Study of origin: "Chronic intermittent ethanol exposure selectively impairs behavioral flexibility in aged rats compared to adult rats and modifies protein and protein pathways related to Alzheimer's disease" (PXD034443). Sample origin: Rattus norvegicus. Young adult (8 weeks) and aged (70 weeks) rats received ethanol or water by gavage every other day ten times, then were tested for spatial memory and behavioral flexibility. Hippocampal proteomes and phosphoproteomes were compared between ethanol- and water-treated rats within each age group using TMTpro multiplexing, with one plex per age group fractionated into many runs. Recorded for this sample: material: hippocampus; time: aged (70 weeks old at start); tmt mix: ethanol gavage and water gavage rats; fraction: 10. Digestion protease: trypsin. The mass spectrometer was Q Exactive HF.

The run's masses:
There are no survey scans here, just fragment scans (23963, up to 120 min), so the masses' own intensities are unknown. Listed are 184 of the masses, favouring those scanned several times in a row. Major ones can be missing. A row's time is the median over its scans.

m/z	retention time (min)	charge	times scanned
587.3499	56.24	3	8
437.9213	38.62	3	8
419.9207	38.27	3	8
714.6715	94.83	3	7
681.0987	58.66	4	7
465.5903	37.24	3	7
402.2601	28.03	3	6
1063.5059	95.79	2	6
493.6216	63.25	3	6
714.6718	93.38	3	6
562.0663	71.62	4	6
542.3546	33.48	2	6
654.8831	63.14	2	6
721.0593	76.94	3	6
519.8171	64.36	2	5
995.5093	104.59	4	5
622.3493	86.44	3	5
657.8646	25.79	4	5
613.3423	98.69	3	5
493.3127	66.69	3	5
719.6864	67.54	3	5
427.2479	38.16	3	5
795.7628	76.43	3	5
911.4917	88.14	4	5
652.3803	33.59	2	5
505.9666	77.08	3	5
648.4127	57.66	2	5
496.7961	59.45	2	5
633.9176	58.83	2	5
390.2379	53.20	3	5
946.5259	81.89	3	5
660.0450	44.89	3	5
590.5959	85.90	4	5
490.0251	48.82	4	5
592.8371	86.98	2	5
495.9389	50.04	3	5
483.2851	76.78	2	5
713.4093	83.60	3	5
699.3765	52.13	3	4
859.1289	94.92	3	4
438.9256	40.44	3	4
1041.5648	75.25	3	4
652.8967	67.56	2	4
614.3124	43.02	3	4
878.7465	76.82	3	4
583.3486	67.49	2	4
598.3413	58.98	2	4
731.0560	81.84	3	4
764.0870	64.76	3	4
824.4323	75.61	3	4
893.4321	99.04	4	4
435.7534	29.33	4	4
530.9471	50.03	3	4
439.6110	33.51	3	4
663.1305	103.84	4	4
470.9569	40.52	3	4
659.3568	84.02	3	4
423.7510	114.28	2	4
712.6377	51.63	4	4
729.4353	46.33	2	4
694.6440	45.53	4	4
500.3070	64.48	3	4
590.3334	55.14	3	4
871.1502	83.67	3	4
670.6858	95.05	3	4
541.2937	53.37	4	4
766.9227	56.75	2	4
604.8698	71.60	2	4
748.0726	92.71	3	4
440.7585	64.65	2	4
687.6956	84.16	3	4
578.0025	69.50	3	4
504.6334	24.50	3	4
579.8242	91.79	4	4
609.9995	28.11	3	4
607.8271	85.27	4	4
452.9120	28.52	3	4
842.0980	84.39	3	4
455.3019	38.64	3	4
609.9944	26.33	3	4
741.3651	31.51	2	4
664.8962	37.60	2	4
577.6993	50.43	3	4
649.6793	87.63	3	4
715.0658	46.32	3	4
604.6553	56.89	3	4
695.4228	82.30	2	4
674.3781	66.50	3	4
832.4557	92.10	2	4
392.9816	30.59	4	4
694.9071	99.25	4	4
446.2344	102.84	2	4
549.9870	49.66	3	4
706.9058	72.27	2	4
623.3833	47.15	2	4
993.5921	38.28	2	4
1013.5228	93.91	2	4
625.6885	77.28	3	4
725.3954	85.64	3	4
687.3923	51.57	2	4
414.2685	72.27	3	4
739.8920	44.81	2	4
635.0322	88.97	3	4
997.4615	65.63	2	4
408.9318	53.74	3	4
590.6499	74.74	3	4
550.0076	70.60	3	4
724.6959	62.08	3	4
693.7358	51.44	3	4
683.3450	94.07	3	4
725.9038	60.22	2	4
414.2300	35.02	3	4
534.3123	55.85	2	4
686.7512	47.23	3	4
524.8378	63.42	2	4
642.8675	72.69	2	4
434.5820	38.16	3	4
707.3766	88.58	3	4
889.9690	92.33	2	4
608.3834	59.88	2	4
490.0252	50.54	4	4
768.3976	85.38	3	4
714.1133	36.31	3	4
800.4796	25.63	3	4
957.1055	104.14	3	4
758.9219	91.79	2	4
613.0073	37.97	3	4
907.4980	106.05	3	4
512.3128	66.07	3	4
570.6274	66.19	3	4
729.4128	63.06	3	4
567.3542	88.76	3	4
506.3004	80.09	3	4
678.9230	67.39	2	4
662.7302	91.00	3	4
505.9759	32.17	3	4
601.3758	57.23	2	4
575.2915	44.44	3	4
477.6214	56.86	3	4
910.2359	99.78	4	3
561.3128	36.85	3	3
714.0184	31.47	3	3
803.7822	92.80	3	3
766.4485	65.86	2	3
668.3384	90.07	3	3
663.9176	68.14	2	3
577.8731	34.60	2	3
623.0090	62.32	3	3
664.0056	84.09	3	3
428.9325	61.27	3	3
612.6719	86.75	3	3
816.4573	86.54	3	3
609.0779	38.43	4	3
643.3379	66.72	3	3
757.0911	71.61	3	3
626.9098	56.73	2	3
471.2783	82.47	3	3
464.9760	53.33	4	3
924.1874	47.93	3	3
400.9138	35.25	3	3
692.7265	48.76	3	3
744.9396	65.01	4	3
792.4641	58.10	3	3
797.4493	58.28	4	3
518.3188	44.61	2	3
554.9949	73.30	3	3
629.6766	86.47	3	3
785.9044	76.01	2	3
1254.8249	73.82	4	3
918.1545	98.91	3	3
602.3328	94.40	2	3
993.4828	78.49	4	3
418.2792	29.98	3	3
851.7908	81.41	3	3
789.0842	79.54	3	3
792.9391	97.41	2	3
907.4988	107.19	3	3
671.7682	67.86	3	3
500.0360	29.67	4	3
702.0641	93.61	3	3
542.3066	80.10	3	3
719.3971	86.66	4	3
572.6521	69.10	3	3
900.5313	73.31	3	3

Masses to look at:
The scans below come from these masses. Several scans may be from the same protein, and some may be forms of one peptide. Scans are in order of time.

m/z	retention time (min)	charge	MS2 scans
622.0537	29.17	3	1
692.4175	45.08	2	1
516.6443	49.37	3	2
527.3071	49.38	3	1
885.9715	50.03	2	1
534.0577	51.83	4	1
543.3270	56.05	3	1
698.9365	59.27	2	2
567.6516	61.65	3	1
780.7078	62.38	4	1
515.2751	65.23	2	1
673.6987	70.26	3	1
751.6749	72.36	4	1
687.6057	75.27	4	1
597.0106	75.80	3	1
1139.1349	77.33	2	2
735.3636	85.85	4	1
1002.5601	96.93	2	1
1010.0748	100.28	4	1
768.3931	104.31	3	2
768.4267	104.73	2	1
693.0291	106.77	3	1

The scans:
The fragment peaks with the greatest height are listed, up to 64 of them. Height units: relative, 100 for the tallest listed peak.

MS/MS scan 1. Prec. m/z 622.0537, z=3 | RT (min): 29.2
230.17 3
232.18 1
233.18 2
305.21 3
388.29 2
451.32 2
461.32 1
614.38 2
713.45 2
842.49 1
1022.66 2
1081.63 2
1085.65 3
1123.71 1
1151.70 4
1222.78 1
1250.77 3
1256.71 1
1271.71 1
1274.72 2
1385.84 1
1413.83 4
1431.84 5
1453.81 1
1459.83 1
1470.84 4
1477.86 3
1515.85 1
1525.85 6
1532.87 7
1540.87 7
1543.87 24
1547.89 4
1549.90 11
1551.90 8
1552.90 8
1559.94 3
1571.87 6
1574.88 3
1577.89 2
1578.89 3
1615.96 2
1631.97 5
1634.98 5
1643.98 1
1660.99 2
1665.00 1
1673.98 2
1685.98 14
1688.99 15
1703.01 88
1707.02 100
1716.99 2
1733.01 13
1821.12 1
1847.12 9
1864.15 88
Proposed peptide: (+304.21)-RK(+304.21)EEVYK(+304.21)
Estimated confidence: good
From: Coiled-coil domain-containing protein 22 (Ccdc22, P86182)
Peak annotations: tag ion 305.21 | y1 451.32 | b1 461.32 | y2 614.38 | y3 713.45 | y4 842.49 | b3 1022.66 | a4 1123.71 | b4 1151.70 | a5 1222.78 | b5 1250.77 | y6-H2O 1385.84 | b6 1413.83 | precursor 1864.15

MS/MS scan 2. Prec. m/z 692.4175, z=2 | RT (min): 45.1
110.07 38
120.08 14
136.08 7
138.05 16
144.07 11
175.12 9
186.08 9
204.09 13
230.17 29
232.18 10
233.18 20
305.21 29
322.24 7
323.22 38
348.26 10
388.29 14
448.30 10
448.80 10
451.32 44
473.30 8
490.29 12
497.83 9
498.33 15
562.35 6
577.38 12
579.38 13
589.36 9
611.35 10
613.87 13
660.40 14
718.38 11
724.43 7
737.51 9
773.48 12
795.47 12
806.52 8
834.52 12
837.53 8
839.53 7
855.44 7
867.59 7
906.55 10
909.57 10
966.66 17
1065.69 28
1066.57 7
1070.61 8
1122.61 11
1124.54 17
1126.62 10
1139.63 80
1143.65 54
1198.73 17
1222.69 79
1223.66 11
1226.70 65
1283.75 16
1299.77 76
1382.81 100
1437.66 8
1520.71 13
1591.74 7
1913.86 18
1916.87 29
Proposed peptide: (+304.21)-GQVALC(+57.02)K(+304.21)
Estimated confidence: good
From: Alpha-1,6-mannosylglycoprotein 6-beta-N-acetylglucosaminyltransferase A (Mgat5, Q08834)
Peak annotations: tag ion 305.21 | y1 451.32 | b2 490.29 | b3 589.36 | y2 611.35 | b4 660.40 | y3 724.43 | b5 773.48 | y4 795.47

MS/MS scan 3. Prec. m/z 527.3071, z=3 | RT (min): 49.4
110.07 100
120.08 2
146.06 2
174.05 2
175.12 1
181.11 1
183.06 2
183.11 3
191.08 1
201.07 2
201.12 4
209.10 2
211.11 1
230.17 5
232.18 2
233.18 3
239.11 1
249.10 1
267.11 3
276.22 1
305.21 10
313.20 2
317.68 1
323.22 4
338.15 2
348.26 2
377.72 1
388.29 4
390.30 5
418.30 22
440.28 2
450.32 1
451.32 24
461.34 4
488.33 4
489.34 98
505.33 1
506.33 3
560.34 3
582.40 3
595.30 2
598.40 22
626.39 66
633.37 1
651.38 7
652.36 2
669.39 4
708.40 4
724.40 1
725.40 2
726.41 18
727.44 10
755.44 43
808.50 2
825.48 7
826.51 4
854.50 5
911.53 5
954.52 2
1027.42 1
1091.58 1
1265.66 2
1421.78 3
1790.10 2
Proposed peptide: (+304.21)-LAHEVGW(+31.99)K(+304.21)
Estimated confidence: good
From: Large ribosomal subunit protein uL13 (Rpl13a, P35427)
Peak annotations: H immonium 110.07 | AH-CO internal 181.11 | AH internal 209.10 | HE-CO internal 239.11 | HE-H2O internal 249.10 | HE internal 267.11 | tag ion 305.21 | AHE internal 338.15 | a1 390.30 | b1 418.30 | y1 451.32 | a2 461.34 | b2 489.34 | a3 598.40 | b3 626.39 | y2-H2O 651.38 | y2-NH3 652.36 | y2 669.39 | y3-H2O 708.40 | y3 726.41 | a4 727.44 | b4 755.44 | y4 825.48 | a5 826.51 | b5 854.50 | b6 911.53 | y5 954.52 | y6 1091.58

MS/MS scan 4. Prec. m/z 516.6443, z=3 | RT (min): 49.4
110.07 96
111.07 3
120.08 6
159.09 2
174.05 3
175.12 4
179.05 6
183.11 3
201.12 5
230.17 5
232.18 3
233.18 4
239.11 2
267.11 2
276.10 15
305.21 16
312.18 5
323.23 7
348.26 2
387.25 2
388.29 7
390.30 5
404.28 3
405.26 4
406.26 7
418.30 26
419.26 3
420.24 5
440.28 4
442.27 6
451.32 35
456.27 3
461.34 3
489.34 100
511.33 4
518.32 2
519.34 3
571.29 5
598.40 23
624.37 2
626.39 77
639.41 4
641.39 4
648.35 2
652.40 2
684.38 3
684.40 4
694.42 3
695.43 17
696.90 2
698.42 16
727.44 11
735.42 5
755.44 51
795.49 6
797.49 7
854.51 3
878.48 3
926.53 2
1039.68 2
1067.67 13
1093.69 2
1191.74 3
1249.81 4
Against scan 3, this peptide measures about 31.99 Da lighter. Shared peaks include that scan's b1, b2, b3, b4, b5 and y1. Shifted by that mass: scan 3's y3 to 694.42.
Proposed peptide: (+304.21)-LAHEVGWK(+304.21)
Estimated confidence: firm
From: Large ribosomal subunit protein uL13 (Rpl13a, P35427)
Peak annotations: H immonium 110.07 | W immonium 159.09 | HE-CO internal 239.11 | HE internal 267.11 | tag ion 305.21 | a1 390.30 | b1 418.30 | y1 451.32 | b6++ 456.27 | a2 461.34 | b2 489.34 | a3 598.40 | b3 626.39 | y3 694.42 | a4 727.44 | b4 755.44 | b5 854.51

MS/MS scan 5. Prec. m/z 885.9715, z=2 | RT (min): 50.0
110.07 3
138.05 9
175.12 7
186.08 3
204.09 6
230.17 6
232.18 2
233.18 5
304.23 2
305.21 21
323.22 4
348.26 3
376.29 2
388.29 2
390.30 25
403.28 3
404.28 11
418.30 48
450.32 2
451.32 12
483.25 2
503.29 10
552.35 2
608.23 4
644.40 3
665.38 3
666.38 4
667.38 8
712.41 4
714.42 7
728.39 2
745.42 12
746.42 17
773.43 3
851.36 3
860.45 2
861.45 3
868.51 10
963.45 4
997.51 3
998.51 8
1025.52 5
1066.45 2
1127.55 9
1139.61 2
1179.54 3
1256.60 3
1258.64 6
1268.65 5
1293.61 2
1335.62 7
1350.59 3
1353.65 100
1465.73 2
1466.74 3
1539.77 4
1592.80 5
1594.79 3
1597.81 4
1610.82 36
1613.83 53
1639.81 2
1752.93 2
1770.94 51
Proposed peptide: (+304.21)-IPEEHDLESQIR as its M+1 isotope
Estimated confidence: firm
From: Regulatory associated protein of MTOR, complex 1 (Rptor, D3ZDU2)
Peak annotations: H immonium 110.07 | y1 175.12 | tag ion 305.21 | a1 390.30 | b1 418.30 | y4 503.29 | PEEHD internal 608.23 | b3 644.40 | y6-NH3 728.39 | y6 745.42 | y6 iso1 746.42 | b4 773.43 | y7 860.45 | y7 iso1 861.45 | y8 997.51 | y8 iso1 998.51 | b6 1025.52 | y11-NH3 1335.62

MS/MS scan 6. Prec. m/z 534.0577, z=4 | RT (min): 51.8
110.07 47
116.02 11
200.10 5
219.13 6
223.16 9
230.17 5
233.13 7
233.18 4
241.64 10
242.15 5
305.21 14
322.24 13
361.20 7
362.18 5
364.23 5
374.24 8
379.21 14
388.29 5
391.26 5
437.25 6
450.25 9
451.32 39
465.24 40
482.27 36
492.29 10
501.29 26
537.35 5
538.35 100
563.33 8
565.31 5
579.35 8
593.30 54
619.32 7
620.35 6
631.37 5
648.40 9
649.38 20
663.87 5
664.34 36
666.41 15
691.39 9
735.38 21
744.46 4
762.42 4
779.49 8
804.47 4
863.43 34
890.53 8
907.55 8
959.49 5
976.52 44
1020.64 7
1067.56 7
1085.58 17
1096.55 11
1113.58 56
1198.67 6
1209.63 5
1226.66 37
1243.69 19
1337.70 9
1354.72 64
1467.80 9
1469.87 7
Proposed peptide: (+304.21)-C(+57.02)QAAQLHLQLQSK(+304.21)
Estimated confidence: firm
From: Alpha-soluble NSF attachment protein (Napa, P54921)
Peak annotations: H immonium 110.07 | QA internal 200.10 | QL internal 242.15 | tag ion 305.21 | LHL internal 364.23 | QLH internal 379.21 | a1 437.25 | AQLH internal 450.25 | y1 451.32 | b1 465.24 | QLHL internal 492.29 | y2 538.35 | a2 565.31 | y7++ 579.35 | b2 593.30 | y3-H2O 648.40 | y3-NH3 649.38 | b3 664.34 | y3 666.41 | b4 735.38 | y4 779.49 | b5 863.43 | y5-NH3 890.53 | y5 907.55 | b6-NH3 959.49 | b6 976.52 | y6 1020.64 | a7 1085.58 | b7-NH3 1096.55 | b7 1113.58 | a8 1198.67 | b8-NH3 1209.63 | b8 1226.66 | b9-NH3 1337.70 | b9 1354.72 | b10 1467.80 | y10 1469.87

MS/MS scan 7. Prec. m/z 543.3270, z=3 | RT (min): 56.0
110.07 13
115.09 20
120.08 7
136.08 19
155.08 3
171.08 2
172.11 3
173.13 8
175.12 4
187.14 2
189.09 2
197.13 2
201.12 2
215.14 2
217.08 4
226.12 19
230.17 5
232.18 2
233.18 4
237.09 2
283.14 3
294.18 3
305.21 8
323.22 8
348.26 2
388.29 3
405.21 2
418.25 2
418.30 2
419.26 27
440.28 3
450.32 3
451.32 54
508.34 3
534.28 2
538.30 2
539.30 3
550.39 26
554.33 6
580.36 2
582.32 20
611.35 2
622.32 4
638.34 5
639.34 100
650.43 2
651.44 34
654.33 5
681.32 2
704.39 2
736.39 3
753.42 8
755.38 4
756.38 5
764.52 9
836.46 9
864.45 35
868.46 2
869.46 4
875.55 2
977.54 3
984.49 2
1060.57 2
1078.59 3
Proposed peptide: (+304.21)-NYGPQITVK(+304.21)
Estimated confidence: firm
From: HECT and RLD domain containing E3 ubiquitin protein ligase family member 1 (Herc1, A0A0G2JTT6)
Peak annotations: Y immonium 136.08 | GP internal 155.08 | TV-CO internal 173.13 | IT-CO internal 187.14 | IT-H2O internal 197.13 | TV internal 201.12 | IT internal 215.14 | PQ internal 226.12 | GPQ internal 283.14 | tag ion 305.21 | b1 419.26 | y1 451.32 | y2 550.39 | a2 554.33 | b2 582.32 | a3 611.35 | b3-NH3 622.32 | b3 639.34 | y3 651.44 | b4 736.39 | y4 764.52 | a5 836.46 | b5 864.45 | y5-NH3 875.55 | b6 977.54 | b7-H2O 1060.57 | b7 1078.59

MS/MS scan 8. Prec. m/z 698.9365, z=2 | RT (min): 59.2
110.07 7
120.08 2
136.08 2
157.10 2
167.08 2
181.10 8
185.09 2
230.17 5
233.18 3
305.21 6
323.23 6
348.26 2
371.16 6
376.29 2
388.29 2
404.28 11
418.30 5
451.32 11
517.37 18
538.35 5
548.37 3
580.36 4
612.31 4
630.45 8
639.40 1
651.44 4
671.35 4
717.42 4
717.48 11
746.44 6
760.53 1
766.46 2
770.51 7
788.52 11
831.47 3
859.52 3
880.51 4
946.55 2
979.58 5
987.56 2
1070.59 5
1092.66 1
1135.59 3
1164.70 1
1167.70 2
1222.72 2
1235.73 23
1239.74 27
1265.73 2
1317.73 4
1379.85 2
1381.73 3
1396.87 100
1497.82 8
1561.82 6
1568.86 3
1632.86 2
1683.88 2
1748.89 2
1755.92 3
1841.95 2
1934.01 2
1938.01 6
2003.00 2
Proposed peptide: (+304.21)-LVNDLSK(+304.21)
Estimated confidence: firm
From: Brefeldin A-inhibited guanine nucleotide-exchange protein 1 (Arfgef1, D4A631) (or a close relative)
Peak annotations: tag ion 305.21 | b1 418.30 | y1 451.32 | b2 517.37 | y2 538.35 | y3 651.44 | b4 746.44 | y4 766.46 | b5 859.52 | y5 880.51 | b6 946.55 | y6 979.58 | precursor 1396.87

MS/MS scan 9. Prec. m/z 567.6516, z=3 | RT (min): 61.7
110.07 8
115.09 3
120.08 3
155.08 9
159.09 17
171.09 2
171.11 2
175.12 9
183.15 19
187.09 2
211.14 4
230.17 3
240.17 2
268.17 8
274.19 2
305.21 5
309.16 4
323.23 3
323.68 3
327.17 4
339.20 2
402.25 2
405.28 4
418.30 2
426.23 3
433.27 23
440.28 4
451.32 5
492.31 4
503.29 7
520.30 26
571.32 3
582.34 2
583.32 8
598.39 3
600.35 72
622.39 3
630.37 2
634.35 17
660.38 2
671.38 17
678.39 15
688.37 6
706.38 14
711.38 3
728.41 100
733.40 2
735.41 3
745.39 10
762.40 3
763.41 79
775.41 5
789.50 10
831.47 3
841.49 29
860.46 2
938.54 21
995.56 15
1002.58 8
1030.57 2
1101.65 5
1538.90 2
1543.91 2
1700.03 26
Proposed peptide: (+304.21)-QSWGPLGAPTQVR
Estimated confidence: firm
From: Coiled-coil domain-containing protein 22 (Ccdc22, P86182)
Peak annotations: GP internal 155.08 | W immonium 159.09 | LG internal 171.11 | y1 175.12 | PL-CO internal 183.15 | PL internal 211.14 | GPL internal 268.17 | y2 274.19 | tag ion 305.21 | PTQ-H2O internal 309.16 | PTQ internal 327.17 | PLGA internal 339.20 | y3 402.25 | a1 405.28 | PTQV internal 426.23 | b1 433.27 | a2 492.31 | y4 503.29 | b2 520.30 | y5-H2O 582.34 | y5-NH3 583.32 | y5 600.35 | y6 671.38 | a3 678.39 | b3-H2O 688.37 | b3 706.38 | y7-NH3 711.38 | y7 728.41 | a4 735.41 | b4-H2O 745.39 | b4 763.41 | y8 841.49 | b5 860.46 | y9 938.54 | y10 995.56 | b7 1030.57

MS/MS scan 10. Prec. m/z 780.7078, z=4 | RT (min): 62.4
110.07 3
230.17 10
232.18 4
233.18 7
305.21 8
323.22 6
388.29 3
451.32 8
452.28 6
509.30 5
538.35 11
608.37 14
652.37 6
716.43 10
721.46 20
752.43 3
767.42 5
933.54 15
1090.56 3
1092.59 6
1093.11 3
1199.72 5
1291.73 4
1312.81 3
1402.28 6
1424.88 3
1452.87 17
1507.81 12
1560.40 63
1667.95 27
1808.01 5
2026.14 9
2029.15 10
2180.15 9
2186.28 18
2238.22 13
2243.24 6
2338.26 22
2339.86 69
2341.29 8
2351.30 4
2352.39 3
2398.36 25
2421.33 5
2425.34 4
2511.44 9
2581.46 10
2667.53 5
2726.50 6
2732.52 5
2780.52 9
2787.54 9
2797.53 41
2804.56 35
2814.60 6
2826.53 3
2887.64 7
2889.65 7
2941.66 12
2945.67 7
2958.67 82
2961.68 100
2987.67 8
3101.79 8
Proposed peptide: (+304.21)-FGVLPDSK(+304.21)PEEIK(+304.21)NDSK(+304.21)
Estimated confidence: firm
From: Nuclear pore complex protein Nup153 (Nup153, P49791)
Peak annotations: tag ion 305.21 | y1 451.32 | b1 452.28 | b2 509.30 | y2 538.35 | b3 608.37 | b4 721.46 | y4 767.42 | b6 933.54 | y5 1199.72 | b15++ 1291.73 | y6 1312.81 | a8 1424.88 | b8 1452.87 | precursor++ 1560.40 | y9 1667.95 | b11 1808.01

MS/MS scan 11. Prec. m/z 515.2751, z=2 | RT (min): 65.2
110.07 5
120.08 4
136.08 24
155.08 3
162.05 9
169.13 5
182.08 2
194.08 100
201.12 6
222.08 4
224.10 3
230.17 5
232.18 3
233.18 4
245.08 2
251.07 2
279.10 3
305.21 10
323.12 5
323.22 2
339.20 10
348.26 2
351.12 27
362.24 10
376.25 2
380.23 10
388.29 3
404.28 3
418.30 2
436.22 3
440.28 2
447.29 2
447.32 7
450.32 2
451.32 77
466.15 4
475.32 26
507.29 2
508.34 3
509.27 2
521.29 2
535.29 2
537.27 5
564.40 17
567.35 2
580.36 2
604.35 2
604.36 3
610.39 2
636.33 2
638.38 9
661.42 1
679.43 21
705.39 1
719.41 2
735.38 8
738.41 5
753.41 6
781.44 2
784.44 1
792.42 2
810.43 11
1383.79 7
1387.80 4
Proposed peptide: no reliable match

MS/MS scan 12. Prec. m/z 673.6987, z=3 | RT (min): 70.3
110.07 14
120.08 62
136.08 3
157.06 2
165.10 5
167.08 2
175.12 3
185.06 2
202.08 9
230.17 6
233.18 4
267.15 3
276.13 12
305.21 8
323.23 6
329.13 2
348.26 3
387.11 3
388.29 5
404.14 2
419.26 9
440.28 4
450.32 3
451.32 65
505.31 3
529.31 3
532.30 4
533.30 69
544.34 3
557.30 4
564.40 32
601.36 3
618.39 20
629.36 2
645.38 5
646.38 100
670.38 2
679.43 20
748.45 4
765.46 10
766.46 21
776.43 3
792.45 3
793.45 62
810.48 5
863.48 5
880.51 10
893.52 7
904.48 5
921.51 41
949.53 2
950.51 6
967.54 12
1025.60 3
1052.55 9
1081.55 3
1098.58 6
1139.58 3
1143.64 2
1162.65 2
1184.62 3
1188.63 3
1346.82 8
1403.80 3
Proposed peptide: (+304.21)-NNLFQMSNSDIK(+304.21)
Estimated confidence: firm
From: Transmembrane anterior posterior transformation 1 (Tapt1, A0A8I6A632)
Peak annotations: F immonium 120.08 | SN internal 202.08 | FQ internal 276.13 | tag ion 305.21 | SNSD internal 404.14 | b1 419.26 | y1 451.32 | a2 505.31 | b2 533.30 | y2 564.40 | a3 618.39 | b3-NH3 629.36 | b3 646.38 | y3 679.43 | y4-H2O 748.45 | a4 765.46 | y4 766.46 | b4-NH3 776.43 | b4 793.45 | y5-NH3 863.48 | y5 880.51 | a5 893.52 | b5-NH3 904.48 | b5 921.51 | y6-H2O 949.53 | y6-NH3 950.51 | y6 967.54 | b6 1052.55 | y7-NH3 1081.55 | y7 1098.58 | b7 1139.58

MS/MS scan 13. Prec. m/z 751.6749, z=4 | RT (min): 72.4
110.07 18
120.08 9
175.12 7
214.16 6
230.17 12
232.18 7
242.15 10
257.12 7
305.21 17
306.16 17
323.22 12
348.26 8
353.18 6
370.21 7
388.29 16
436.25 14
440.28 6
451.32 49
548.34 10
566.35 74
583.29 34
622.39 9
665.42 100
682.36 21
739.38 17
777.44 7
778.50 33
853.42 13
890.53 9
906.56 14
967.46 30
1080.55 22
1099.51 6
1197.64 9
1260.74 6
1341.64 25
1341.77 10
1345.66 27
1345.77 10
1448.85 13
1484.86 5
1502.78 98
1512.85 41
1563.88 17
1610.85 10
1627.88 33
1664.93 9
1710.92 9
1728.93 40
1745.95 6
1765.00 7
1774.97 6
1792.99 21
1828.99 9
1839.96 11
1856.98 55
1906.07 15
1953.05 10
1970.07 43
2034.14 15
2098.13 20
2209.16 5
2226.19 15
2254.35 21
Proposed peptide: (+304.21)-MM(+15.99)VGNNLK(+304.21)DTQLQQIVDK(+304.21)
Estimated confidence: firm
From: Calcineurin subunit B type 1 (Ppp3r1, P63100)
Peak annotations: QL-CO internal 214.16 | QL internal 242.15 | QQ internal 257.12 | tag ion 305.21 | QLQ internal 370.21 | b1 436.25 | y1 451.32 | y2-H2O 548.34 | y2 566.35 | b2 583.29 | y3 665.42 | b3 682.36 | b4 739.38 | K(+304.21)DTQ internal 777.44 | y4 778.50 | b5 853.42 | y5 906.56 | b6 967.46 | b7 1080.55 | b8-CH4SO 1448.85 | a8 1484.86 | b8 1512.85 | b9-CH4SO 1563.88 | b9-NH3 1610.85 | b9 1627.88 | b10-CH4SO 1664.93 | b10-H2O 1710.92 | b10 1728.93 | b11-CH4SO 1792.99 | a11 1828.99 | b11-NH3 1839.96 | b11 1856.98 | b12-CH4SO 1906.07 | b12-NH3 1953.05 | b12 1970.07 | b13 2098.13 | b14-NH3 2209.16 | b14 2226.19

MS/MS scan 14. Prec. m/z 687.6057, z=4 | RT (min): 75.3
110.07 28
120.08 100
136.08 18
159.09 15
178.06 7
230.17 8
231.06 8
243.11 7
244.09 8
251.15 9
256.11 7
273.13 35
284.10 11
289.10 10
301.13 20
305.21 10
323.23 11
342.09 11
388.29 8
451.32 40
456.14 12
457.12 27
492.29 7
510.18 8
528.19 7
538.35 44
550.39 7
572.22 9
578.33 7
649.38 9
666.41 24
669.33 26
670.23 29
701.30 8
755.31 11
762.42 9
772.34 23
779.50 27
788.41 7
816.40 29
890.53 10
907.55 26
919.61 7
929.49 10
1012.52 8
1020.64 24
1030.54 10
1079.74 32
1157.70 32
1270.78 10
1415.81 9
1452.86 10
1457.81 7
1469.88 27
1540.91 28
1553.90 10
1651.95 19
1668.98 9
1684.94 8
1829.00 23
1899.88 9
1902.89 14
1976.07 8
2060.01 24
Relative to scan 6, this peptide measures about 614.19 Da heavier. Shared peaks include that scan's y1, y2, y3, y4, y5, y6 and y10.
Proposed peptide: NWSAAGNAFC(+57.02)QAAQLHLQLQSK(+304.21)
Estimated confidence: firm
From: Alpha-soluble NSF attachment protein (Napa, P54921)
Peak annotations: H immonium 110.07 | F immonium 120.08 | W immonium 159.09 | AGN internal 243.11 | LH internal 251.15 | a2 273.13 | b2-NH3 284.10 | C(+57.02)Q internal 289.10 | b2 301.13 | tag ion 305.21 | y1 451.32 | QLHL internal 492.29 | y2 538.35 | y3-NH3 649.38 | y3 666.41 | b7 701.30 | b8-NH3 755.31 | b8 772.34 | y4 779.50 | y5-NH3 890.53 | y5 907.55 | y6 1020.64 | y7 1157.70 | y8 1270.78 | y10-NH3 1452.86 | y10 1469.88 | y11 1540.91 | y12-NH3 1651.95 | y12 1668.98 | y13 1829.00 | y14 1976.07

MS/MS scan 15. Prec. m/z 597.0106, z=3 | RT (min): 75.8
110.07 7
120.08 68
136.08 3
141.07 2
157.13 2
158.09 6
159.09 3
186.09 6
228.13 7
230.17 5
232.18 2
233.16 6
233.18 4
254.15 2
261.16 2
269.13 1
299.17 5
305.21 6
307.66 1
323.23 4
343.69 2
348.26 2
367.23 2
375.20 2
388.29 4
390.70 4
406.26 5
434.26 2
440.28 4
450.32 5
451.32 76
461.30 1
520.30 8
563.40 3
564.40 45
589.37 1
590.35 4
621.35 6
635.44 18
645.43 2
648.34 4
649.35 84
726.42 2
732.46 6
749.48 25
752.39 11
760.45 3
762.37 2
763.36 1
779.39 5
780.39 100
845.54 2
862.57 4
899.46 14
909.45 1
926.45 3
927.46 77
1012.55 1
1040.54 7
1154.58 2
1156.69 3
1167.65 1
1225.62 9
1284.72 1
Proposed peptide: (+304.21)-TNEMFINAIK(+304.21)
Estimated confidence: firm
From: Brefeldin A-inhibited guanine nucleotide-exchange protein 1 (Arfgef1, D4A631)
Peak annotations: F immonium 120.08 | NA-CO internal 158.09 | NA internal 186.09 | IN internal 228.13 | FI-CO internal 233.16 | FI internal 261.16 | INA internal 299.17 | tag ion 305.21 | FIN internal 375.20 | b1 406.26 | y1 451.32 | b2 520.30 | y2 564.40 | a3 621.35 | y3 635.44 | b3 649.35 | y4-NH3 732.46 | y4 749.48 | a4 752.39 | b4-H2O 762.37 | b4-NH3 763.36 | b4 780.39 | y5-NH3 845.54 | y5 862.57 | a5 899.46 | b5-H2O 909.45 | b5 927.46 | a6 1012.55 | b6 1040.54 | b7 1154.58 | b8 1225.62

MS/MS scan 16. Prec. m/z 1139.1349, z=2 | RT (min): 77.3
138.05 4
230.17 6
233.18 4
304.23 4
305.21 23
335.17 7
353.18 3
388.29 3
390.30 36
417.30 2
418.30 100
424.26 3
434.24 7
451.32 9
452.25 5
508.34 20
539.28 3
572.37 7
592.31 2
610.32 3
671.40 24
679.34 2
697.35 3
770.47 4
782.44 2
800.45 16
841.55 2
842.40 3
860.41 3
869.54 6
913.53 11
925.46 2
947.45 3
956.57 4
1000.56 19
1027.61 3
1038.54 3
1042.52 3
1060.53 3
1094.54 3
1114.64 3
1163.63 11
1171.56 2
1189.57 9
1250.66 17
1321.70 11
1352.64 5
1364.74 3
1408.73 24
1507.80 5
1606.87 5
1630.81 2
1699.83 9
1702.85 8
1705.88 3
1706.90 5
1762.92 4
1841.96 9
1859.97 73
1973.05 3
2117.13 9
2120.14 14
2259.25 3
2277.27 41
Proposed peptide: (+304.21)-LPGPTVSASYSLEYGK(+304.21)
Estimated confidence: firm
From: Adenine phosphoribosyltransferase (Aprt, P36972)
Peak annotations: tag ion 305.21 | PGPT internal 353.18 | a1 390.30 | b1 418.30 | y1 451.32 | PGPTV internal 452.25 | y2 508.34 | PGPTVS internal 539.28 | b3 572.37 | y3 671.40 | b5 770.47 | y4-H2O 782.44 | y4 800.45 | a6 841.55 | b6 869.54 | y5 913.53 | b7 956.57 | y6 1000.56 | b8 1027.61 | b9 1114.64 | y7 1163.63 | y8 1250.66 | y9 1321.70 | b11 1364.74 | y10 1408.73 | y11 1507.80 | b13 1606.87 | y14 1762.92 | y15-H2O 1841.96 | y15 1859.97 | precursor 2277.27

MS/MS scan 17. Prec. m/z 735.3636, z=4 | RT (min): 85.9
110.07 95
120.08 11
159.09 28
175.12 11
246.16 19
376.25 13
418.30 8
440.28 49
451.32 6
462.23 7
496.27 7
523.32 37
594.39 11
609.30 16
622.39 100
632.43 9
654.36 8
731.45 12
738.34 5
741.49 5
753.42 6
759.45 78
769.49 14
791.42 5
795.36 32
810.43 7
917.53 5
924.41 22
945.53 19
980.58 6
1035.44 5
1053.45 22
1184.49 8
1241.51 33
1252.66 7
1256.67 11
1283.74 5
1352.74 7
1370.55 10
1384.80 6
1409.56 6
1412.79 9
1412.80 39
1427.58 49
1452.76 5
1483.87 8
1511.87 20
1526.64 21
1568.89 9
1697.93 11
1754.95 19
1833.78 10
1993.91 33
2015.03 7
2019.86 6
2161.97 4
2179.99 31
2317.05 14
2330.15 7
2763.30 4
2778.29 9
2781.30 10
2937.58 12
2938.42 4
Proposed peptide: no reliable match

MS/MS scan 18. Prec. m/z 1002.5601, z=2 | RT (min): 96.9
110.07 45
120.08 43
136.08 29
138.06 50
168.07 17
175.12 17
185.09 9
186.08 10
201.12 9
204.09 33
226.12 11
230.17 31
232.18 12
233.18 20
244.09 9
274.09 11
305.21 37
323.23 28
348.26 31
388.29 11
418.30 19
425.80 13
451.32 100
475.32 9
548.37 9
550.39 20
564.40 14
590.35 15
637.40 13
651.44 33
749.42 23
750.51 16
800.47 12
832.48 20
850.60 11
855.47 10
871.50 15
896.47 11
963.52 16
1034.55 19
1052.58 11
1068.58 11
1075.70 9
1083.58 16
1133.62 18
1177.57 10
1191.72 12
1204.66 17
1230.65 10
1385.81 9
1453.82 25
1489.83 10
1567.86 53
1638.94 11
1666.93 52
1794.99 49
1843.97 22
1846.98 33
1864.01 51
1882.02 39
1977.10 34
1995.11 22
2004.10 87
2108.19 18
Proposed peptide: (+304.21)-GLDLEMAVAYWK(+304.21)
Estimated confidence: good
From: DCN1-like protein (Dcun1d2, A0A0U1RRP2)
Peak annotations: Y immonium 136.08 | tag ion 305.21 | y1 451.32 | b2 475.32 | b3 590.35 | y2 637.40 | y3 800.47 | b5 832.48 | y4 871.50 | b6 963.52 | b7 1034.55 | b8 1133.62 | b9 1204.66 | precursor 2004.10

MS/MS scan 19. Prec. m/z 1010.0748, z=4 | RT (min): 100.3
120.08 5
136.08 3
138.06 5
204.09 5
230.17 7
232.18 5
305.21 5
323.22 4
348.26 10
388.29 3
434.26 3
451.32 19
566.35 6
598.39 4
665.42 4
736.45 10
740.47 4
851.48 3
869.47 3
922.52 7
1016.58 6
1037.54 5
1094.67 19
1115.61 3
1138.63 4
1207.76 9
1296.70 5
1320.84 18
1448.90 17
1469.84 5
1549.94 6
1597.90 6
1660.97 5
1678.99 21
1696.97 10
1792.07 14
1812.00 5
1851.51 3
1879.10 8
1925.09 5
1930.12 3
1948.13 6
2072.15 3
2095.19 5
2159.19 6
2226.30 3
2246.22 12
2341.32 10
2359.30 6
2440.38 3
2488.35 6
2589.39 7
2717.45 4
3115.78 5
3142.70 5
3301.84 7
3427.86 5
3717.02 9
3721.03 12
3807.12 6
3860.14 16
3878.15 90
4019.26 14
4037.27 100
Proposed peptide: (+304.21)-ELK(+304.21)DLLQTELSSFLDVQK(+304.21)DADAVDK(+304.21)
Estimated confidence: firm
From: Protein S100-A1 (S100a1, P35467)
Peak annotations: F immonium 120.08 | tag ion 305.21 | b1 434.26 | y1 451.32 | y2 566.35 | y3 665.42 | y4 736.45 | y5 851.48 | y6 922.52 | y7 1037.54 | b4 1094.67 | b5 1207.76 | b6 1320.84 | b7 1448.90 | y8 1469.84 | b8 1549.94 | y9 1597.90 | b9-H2O 1660.97 | b9 1678.99 | y10 1696.97 | b10 1792.07 | y11 1812.00 | b11 1879.10 | y12 1925.09 | b12-H2O 1948.13 | y13 2072.15 | b13-H2O 2095.19 | y14 2159.19 | b14 2226.30 | y15 2246.22 | b15 2341.32 | y16 2359.30 | b16 2440.38 | y17 2488.35 | y18 2589.39 | y19 2717.45 | b19 3115.78 | b21 3301.84 | precursor 4037.27

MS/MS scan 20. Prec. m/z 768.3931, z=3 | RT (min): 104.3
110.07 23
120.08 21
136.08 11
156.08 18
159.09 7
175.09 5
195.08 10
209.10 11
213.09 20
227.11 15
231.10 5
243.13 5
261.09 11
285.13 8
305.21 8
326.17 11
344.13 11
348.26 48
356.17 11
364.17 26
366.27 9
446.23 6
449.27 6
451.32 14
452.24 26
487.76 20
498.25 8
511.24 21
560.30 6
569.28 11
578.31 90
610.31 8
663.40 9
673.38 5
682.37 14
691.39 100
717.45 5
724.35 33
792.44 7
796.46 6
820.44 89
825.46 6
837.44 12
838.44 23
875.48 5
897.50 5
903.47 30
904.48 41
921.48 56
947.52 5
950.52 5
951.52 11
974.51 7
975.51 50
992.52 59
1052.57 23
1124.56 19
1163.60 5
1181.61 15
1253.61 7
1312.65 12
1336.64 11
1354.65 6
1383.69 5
Proposed peptide: (+304.21)-GSELETAMETLINVFHAH
Estimated confidence: firm
From: Protein S100-A1 (S100a1, P35467)
Peak annotations: H immonium 110.07 | F immonium 120.08 | y1 156.08 | y2-H2O 209.10 | ET-H2O internal 213.09 | y2 227.11 | ET internal 231.10 | EL internal 243.13 | ME internal 261.09 | FH internal 285.13 | tag ion 305.21 | FHA internal 356.17 | y3 364.17 | b2 449.27 | NVFH internal 498.25 | y4 511.24 | b3-H2O 560.30 | b3 578.31 | y5 610.31 | a4 663.40 | b4-H2O 673.38 | b4 691.39 | y6 724.35 | a5 792.44 | b5 820.44 | y7 837.44 | b6-H2O 903.47 | b6 921.48 | y8 950.52 | b7-H2O 974.51 | b7 992.52

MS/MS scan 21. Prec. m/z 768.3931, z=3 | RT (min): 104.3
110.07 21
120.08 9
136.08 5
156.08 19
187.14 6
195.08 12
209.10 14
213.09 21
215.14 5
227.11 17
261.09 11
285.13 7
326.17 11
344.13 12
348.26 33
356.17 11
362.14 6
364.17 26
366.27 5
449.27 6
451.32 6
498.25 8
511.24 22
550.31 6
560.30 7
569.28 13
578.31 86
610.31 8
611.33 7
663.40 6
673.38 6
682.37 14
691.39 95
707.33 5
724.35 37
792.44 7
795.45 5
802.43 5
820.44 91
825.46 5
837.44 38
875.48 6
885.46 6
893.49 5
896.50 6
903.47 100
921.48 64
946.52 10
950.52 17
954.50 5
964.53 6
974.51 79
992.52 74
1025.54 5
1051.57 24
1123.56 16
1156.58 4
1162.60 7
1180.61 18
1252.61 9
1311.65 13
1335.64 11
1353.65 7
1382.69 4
Same precursor as scan 20 and at about the same time. Shared peaks include that scan's y1, y2, y3, y4, y5, y6, y7 and y8.
Proposed peptide: (+304.21)-GSELETAMETLINVFHAH
Estimated confidence: firm
From: Protein S100-A1 (S100a1, P35467)
Peak annotations: H immonium 110.07 | F immonium 120.08 | y1 156.08 | TL-CO internal 187.14 | y2-H2O 209.10 | TL internal 215.14 | y2 227.11 | ME internal 261.09 | FH internal 285.13 | MET-H2O internal 344.13 | FHA internal 356.17 | MET internal 362.14 | y3 364.17 | b2 449.27 | NVFH internal 498.25 | y4 511.24 | a3 550.31 | b3-H2O 560.30 | b3 578.31 | y5 610.31 | a4 663.40 | b4-H2O 673.38 | b4 691.39 | y6-NH3 707.33 | y6 724.35 | a5 792.44 | b5-H2O 802.43 | b5 820.44 | y7 837.44 | a6 893.49 | b6-H2O 903.47 | b6 921.48 | y8 950.52 | a7 964.53 | b7-H2O 974.51 | b7 992.52 | y9 1051.57 | b8 1123.56 | y10-H2O 1162.60 | y10 1180.61 | b9 1252.61 | y11 1311.65 | b10-H2O 1335.64 | b10 1353.65 | y12 1382.69

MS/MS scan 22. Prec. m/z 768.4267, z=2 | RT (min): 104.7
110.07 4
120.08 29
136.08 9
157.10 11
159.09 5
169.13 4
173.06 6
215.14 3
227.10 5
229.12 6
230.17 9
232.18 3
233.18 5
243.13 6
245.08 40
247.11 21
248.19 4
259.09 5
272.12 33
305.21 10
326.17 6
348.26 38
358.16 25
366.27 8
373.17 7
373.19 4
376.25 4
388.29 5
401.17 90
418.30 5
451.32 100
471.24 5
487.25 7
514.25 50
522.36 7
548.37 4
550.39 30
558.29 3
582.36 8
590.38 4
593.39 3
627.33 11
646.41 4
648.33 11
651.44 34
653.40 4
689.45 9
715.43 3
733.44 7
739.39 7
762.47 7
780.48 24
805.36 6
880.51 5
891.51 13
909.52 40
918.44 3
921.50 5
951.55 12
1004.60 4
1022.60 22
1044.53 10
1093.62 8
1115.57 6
Proposed peptide: (+304.21)-ILDSFAAAPVPM
Estimated confidence: good
From: Protein SON (Son, F1MAQ7)
Peak annotations: F immonium 120.08 | y2 247.11 | tag ion 305.21 | b1 418.30 | b3 646.41 | b4-H2O 715.43 | b4 733.44 | b5 880.51 | b6 951.55 | b8 1093.62

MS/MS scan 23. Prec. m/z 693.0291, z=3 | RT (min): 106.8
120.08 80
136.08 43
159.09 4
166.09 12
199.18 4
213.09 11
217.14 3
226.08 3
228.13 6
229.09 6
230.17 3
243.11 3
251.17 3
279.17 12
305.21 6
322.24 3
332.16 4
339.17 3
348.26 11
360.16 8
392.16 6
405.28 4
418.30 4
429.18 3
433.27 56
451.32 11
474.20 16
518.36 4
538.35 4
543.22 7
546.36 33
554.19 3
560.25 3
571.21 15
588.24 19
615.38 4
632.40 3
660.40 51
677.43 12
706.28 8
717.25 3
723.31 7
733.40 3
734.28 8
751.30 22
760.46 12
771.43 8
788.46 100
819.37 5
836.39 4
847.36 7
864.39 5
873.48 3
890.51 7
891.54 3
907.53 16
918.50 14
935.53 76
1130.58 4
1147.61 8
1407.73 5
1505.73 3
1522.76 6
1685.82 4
Proposed peptide: (+304.21)-QLNQFPDFNNYLIF
Estimated confidence: firm
From: Transportin 2 (Tnpo2, D3ZER6)
Peak annotations: F immonium 120.08 | Y immonium 136.08 | y1 166.09 | PD internal 213.09 | LN internal 228.13 | NN internal 229.09 | NQ internal 243.11 | y2 279.17 | tag ion 305.21 | FPD internal 360.16 | NNY internal 392.16 | a1 405.28 | b1 433.27 | PDFN internal 474.20 | a2 518.36 | b2 546.36 | PDFNN internal 588.24 | a3 632.40 | b3 660.40 | PDFNNY internal 751.30 | a4 760.46 | b4-NH3 771.43 | b4 788.46 | a5 907.53 | b5-NH3 918.50 | b5 935.53 | b7-NH3 1130.58 | b7 1147.61 | b10-NH3 1505.73 | b10 1522.76 | b11 1685.82

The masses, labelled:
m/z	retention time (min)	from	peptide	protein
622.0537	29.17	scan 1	(+304.21)-RK(+304.21)EEVYK(+304.21)	Ccdc22
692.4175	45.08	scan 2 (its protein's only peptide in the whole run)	(+304.21)-GQVALC(+57.02)K(+304.21)	Mgat5 (rests on one peptide)
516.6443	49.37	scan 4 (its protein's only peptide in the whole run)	(+304.21)-LAHEVGWK(+304.21)	Rpl13a (rests on one peptide)
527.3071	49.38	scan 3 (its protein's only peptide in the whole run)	(+304.21)-LAHEVGW(+31.99)K(+304.21)	Rpl13a (rests on one peptide)
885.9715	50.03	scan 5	(+304.21)-IPEEHDLESQIR as its M+1 isotope	Rptor
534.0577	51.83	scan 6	(+304.21)-C(+57.02)QAAQLHLQLQSK(+304.21)	Napa
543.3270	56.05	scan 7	(+304.21)-NYGPQITVK(+304.21)	Herc1
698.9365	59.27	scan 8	(+304.21)-LVNDLSK(+304.21)	Arfgef1 (or a close relative)
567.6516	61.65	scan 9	(+304.21)-QSWGPLGAPTQVR	Ccdc22
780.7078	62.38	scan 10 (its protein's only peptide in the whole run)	(+304.21)-FGVLPDSK(+304.21)PEEIK(+304.21)NDSK(+304.21)	Nup153 (rests on one peptide)
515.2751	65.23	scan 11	no label	-
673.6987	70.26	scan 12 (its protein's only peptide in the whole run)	(+304.21)-NNLFQMSNSDIK(+304.21)	Tapt1 (rests on one peptide)
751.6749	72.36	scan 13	(+304.21)-MM(+15.99)VGNNLK(+304.21)DTQLQQIVDK(+304.21)	Ppp3r1
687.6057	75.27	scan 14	NWSAAGNAFC(+57.02)QAAQLHLQLQSK(+304.21)	Napa
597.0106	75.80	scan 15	(+304.21)-TNEMFINAIK(+304.21)	Arfgef1
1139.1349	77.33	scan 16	(+304.21)-LPGPTVSASYSLEYGK(+304.21)	Aprt
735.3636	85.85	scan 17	no label	-
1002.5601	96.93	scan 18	(+304.21)-GLDLEMAVAYWK(+304.21)	Dcun1d2
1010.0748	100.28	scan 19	(+304.21)-ELK(+304.21)DLLQTELSSFLDVQK(+304.21)DADAVDK(+304.21)	S100a1
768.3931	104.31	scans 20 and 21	(+304.21)-GSELETAMETLINVFHAH	S100a1
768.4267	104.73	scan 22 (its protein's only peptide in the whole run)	(+304.21)-ILDSFAAAPVPM	Son (rests on one peptide)
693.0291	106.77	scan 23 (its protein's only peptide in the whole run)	(+304.21)-QLNQFPDFNNYLIF	Tnpo2 (rests on one peptide)

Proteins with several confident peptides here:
- Scans 1 and 9: 2 peptides of Coiled-coil domain-containing protein 22 (Ccdc22, P86182). These scans cover residues 258-270 and 469-475 of its 627 residues.
- Scans 6 and 14: 2 peptides of Alpha-soluble NSF attachment protein (Napa, P54921). These scans cover residues 57-78 of its 295 residues.
- Scans 8 and 15: 2 peptides of Brefeldin A-inhibited guanine nucleotide-exchange protein 1 (Arfgef1, D4A631). These scans cover residues 470-479 and 579-585 of its 1846 residues. 1 of the peptides could also come from a close relative.
- Scans 19, 20 and 21: 2 peptides of Protein S100-A1 (S100a1, P35467). These scans cover residues 2-19 and 33-57 of its 94 residues.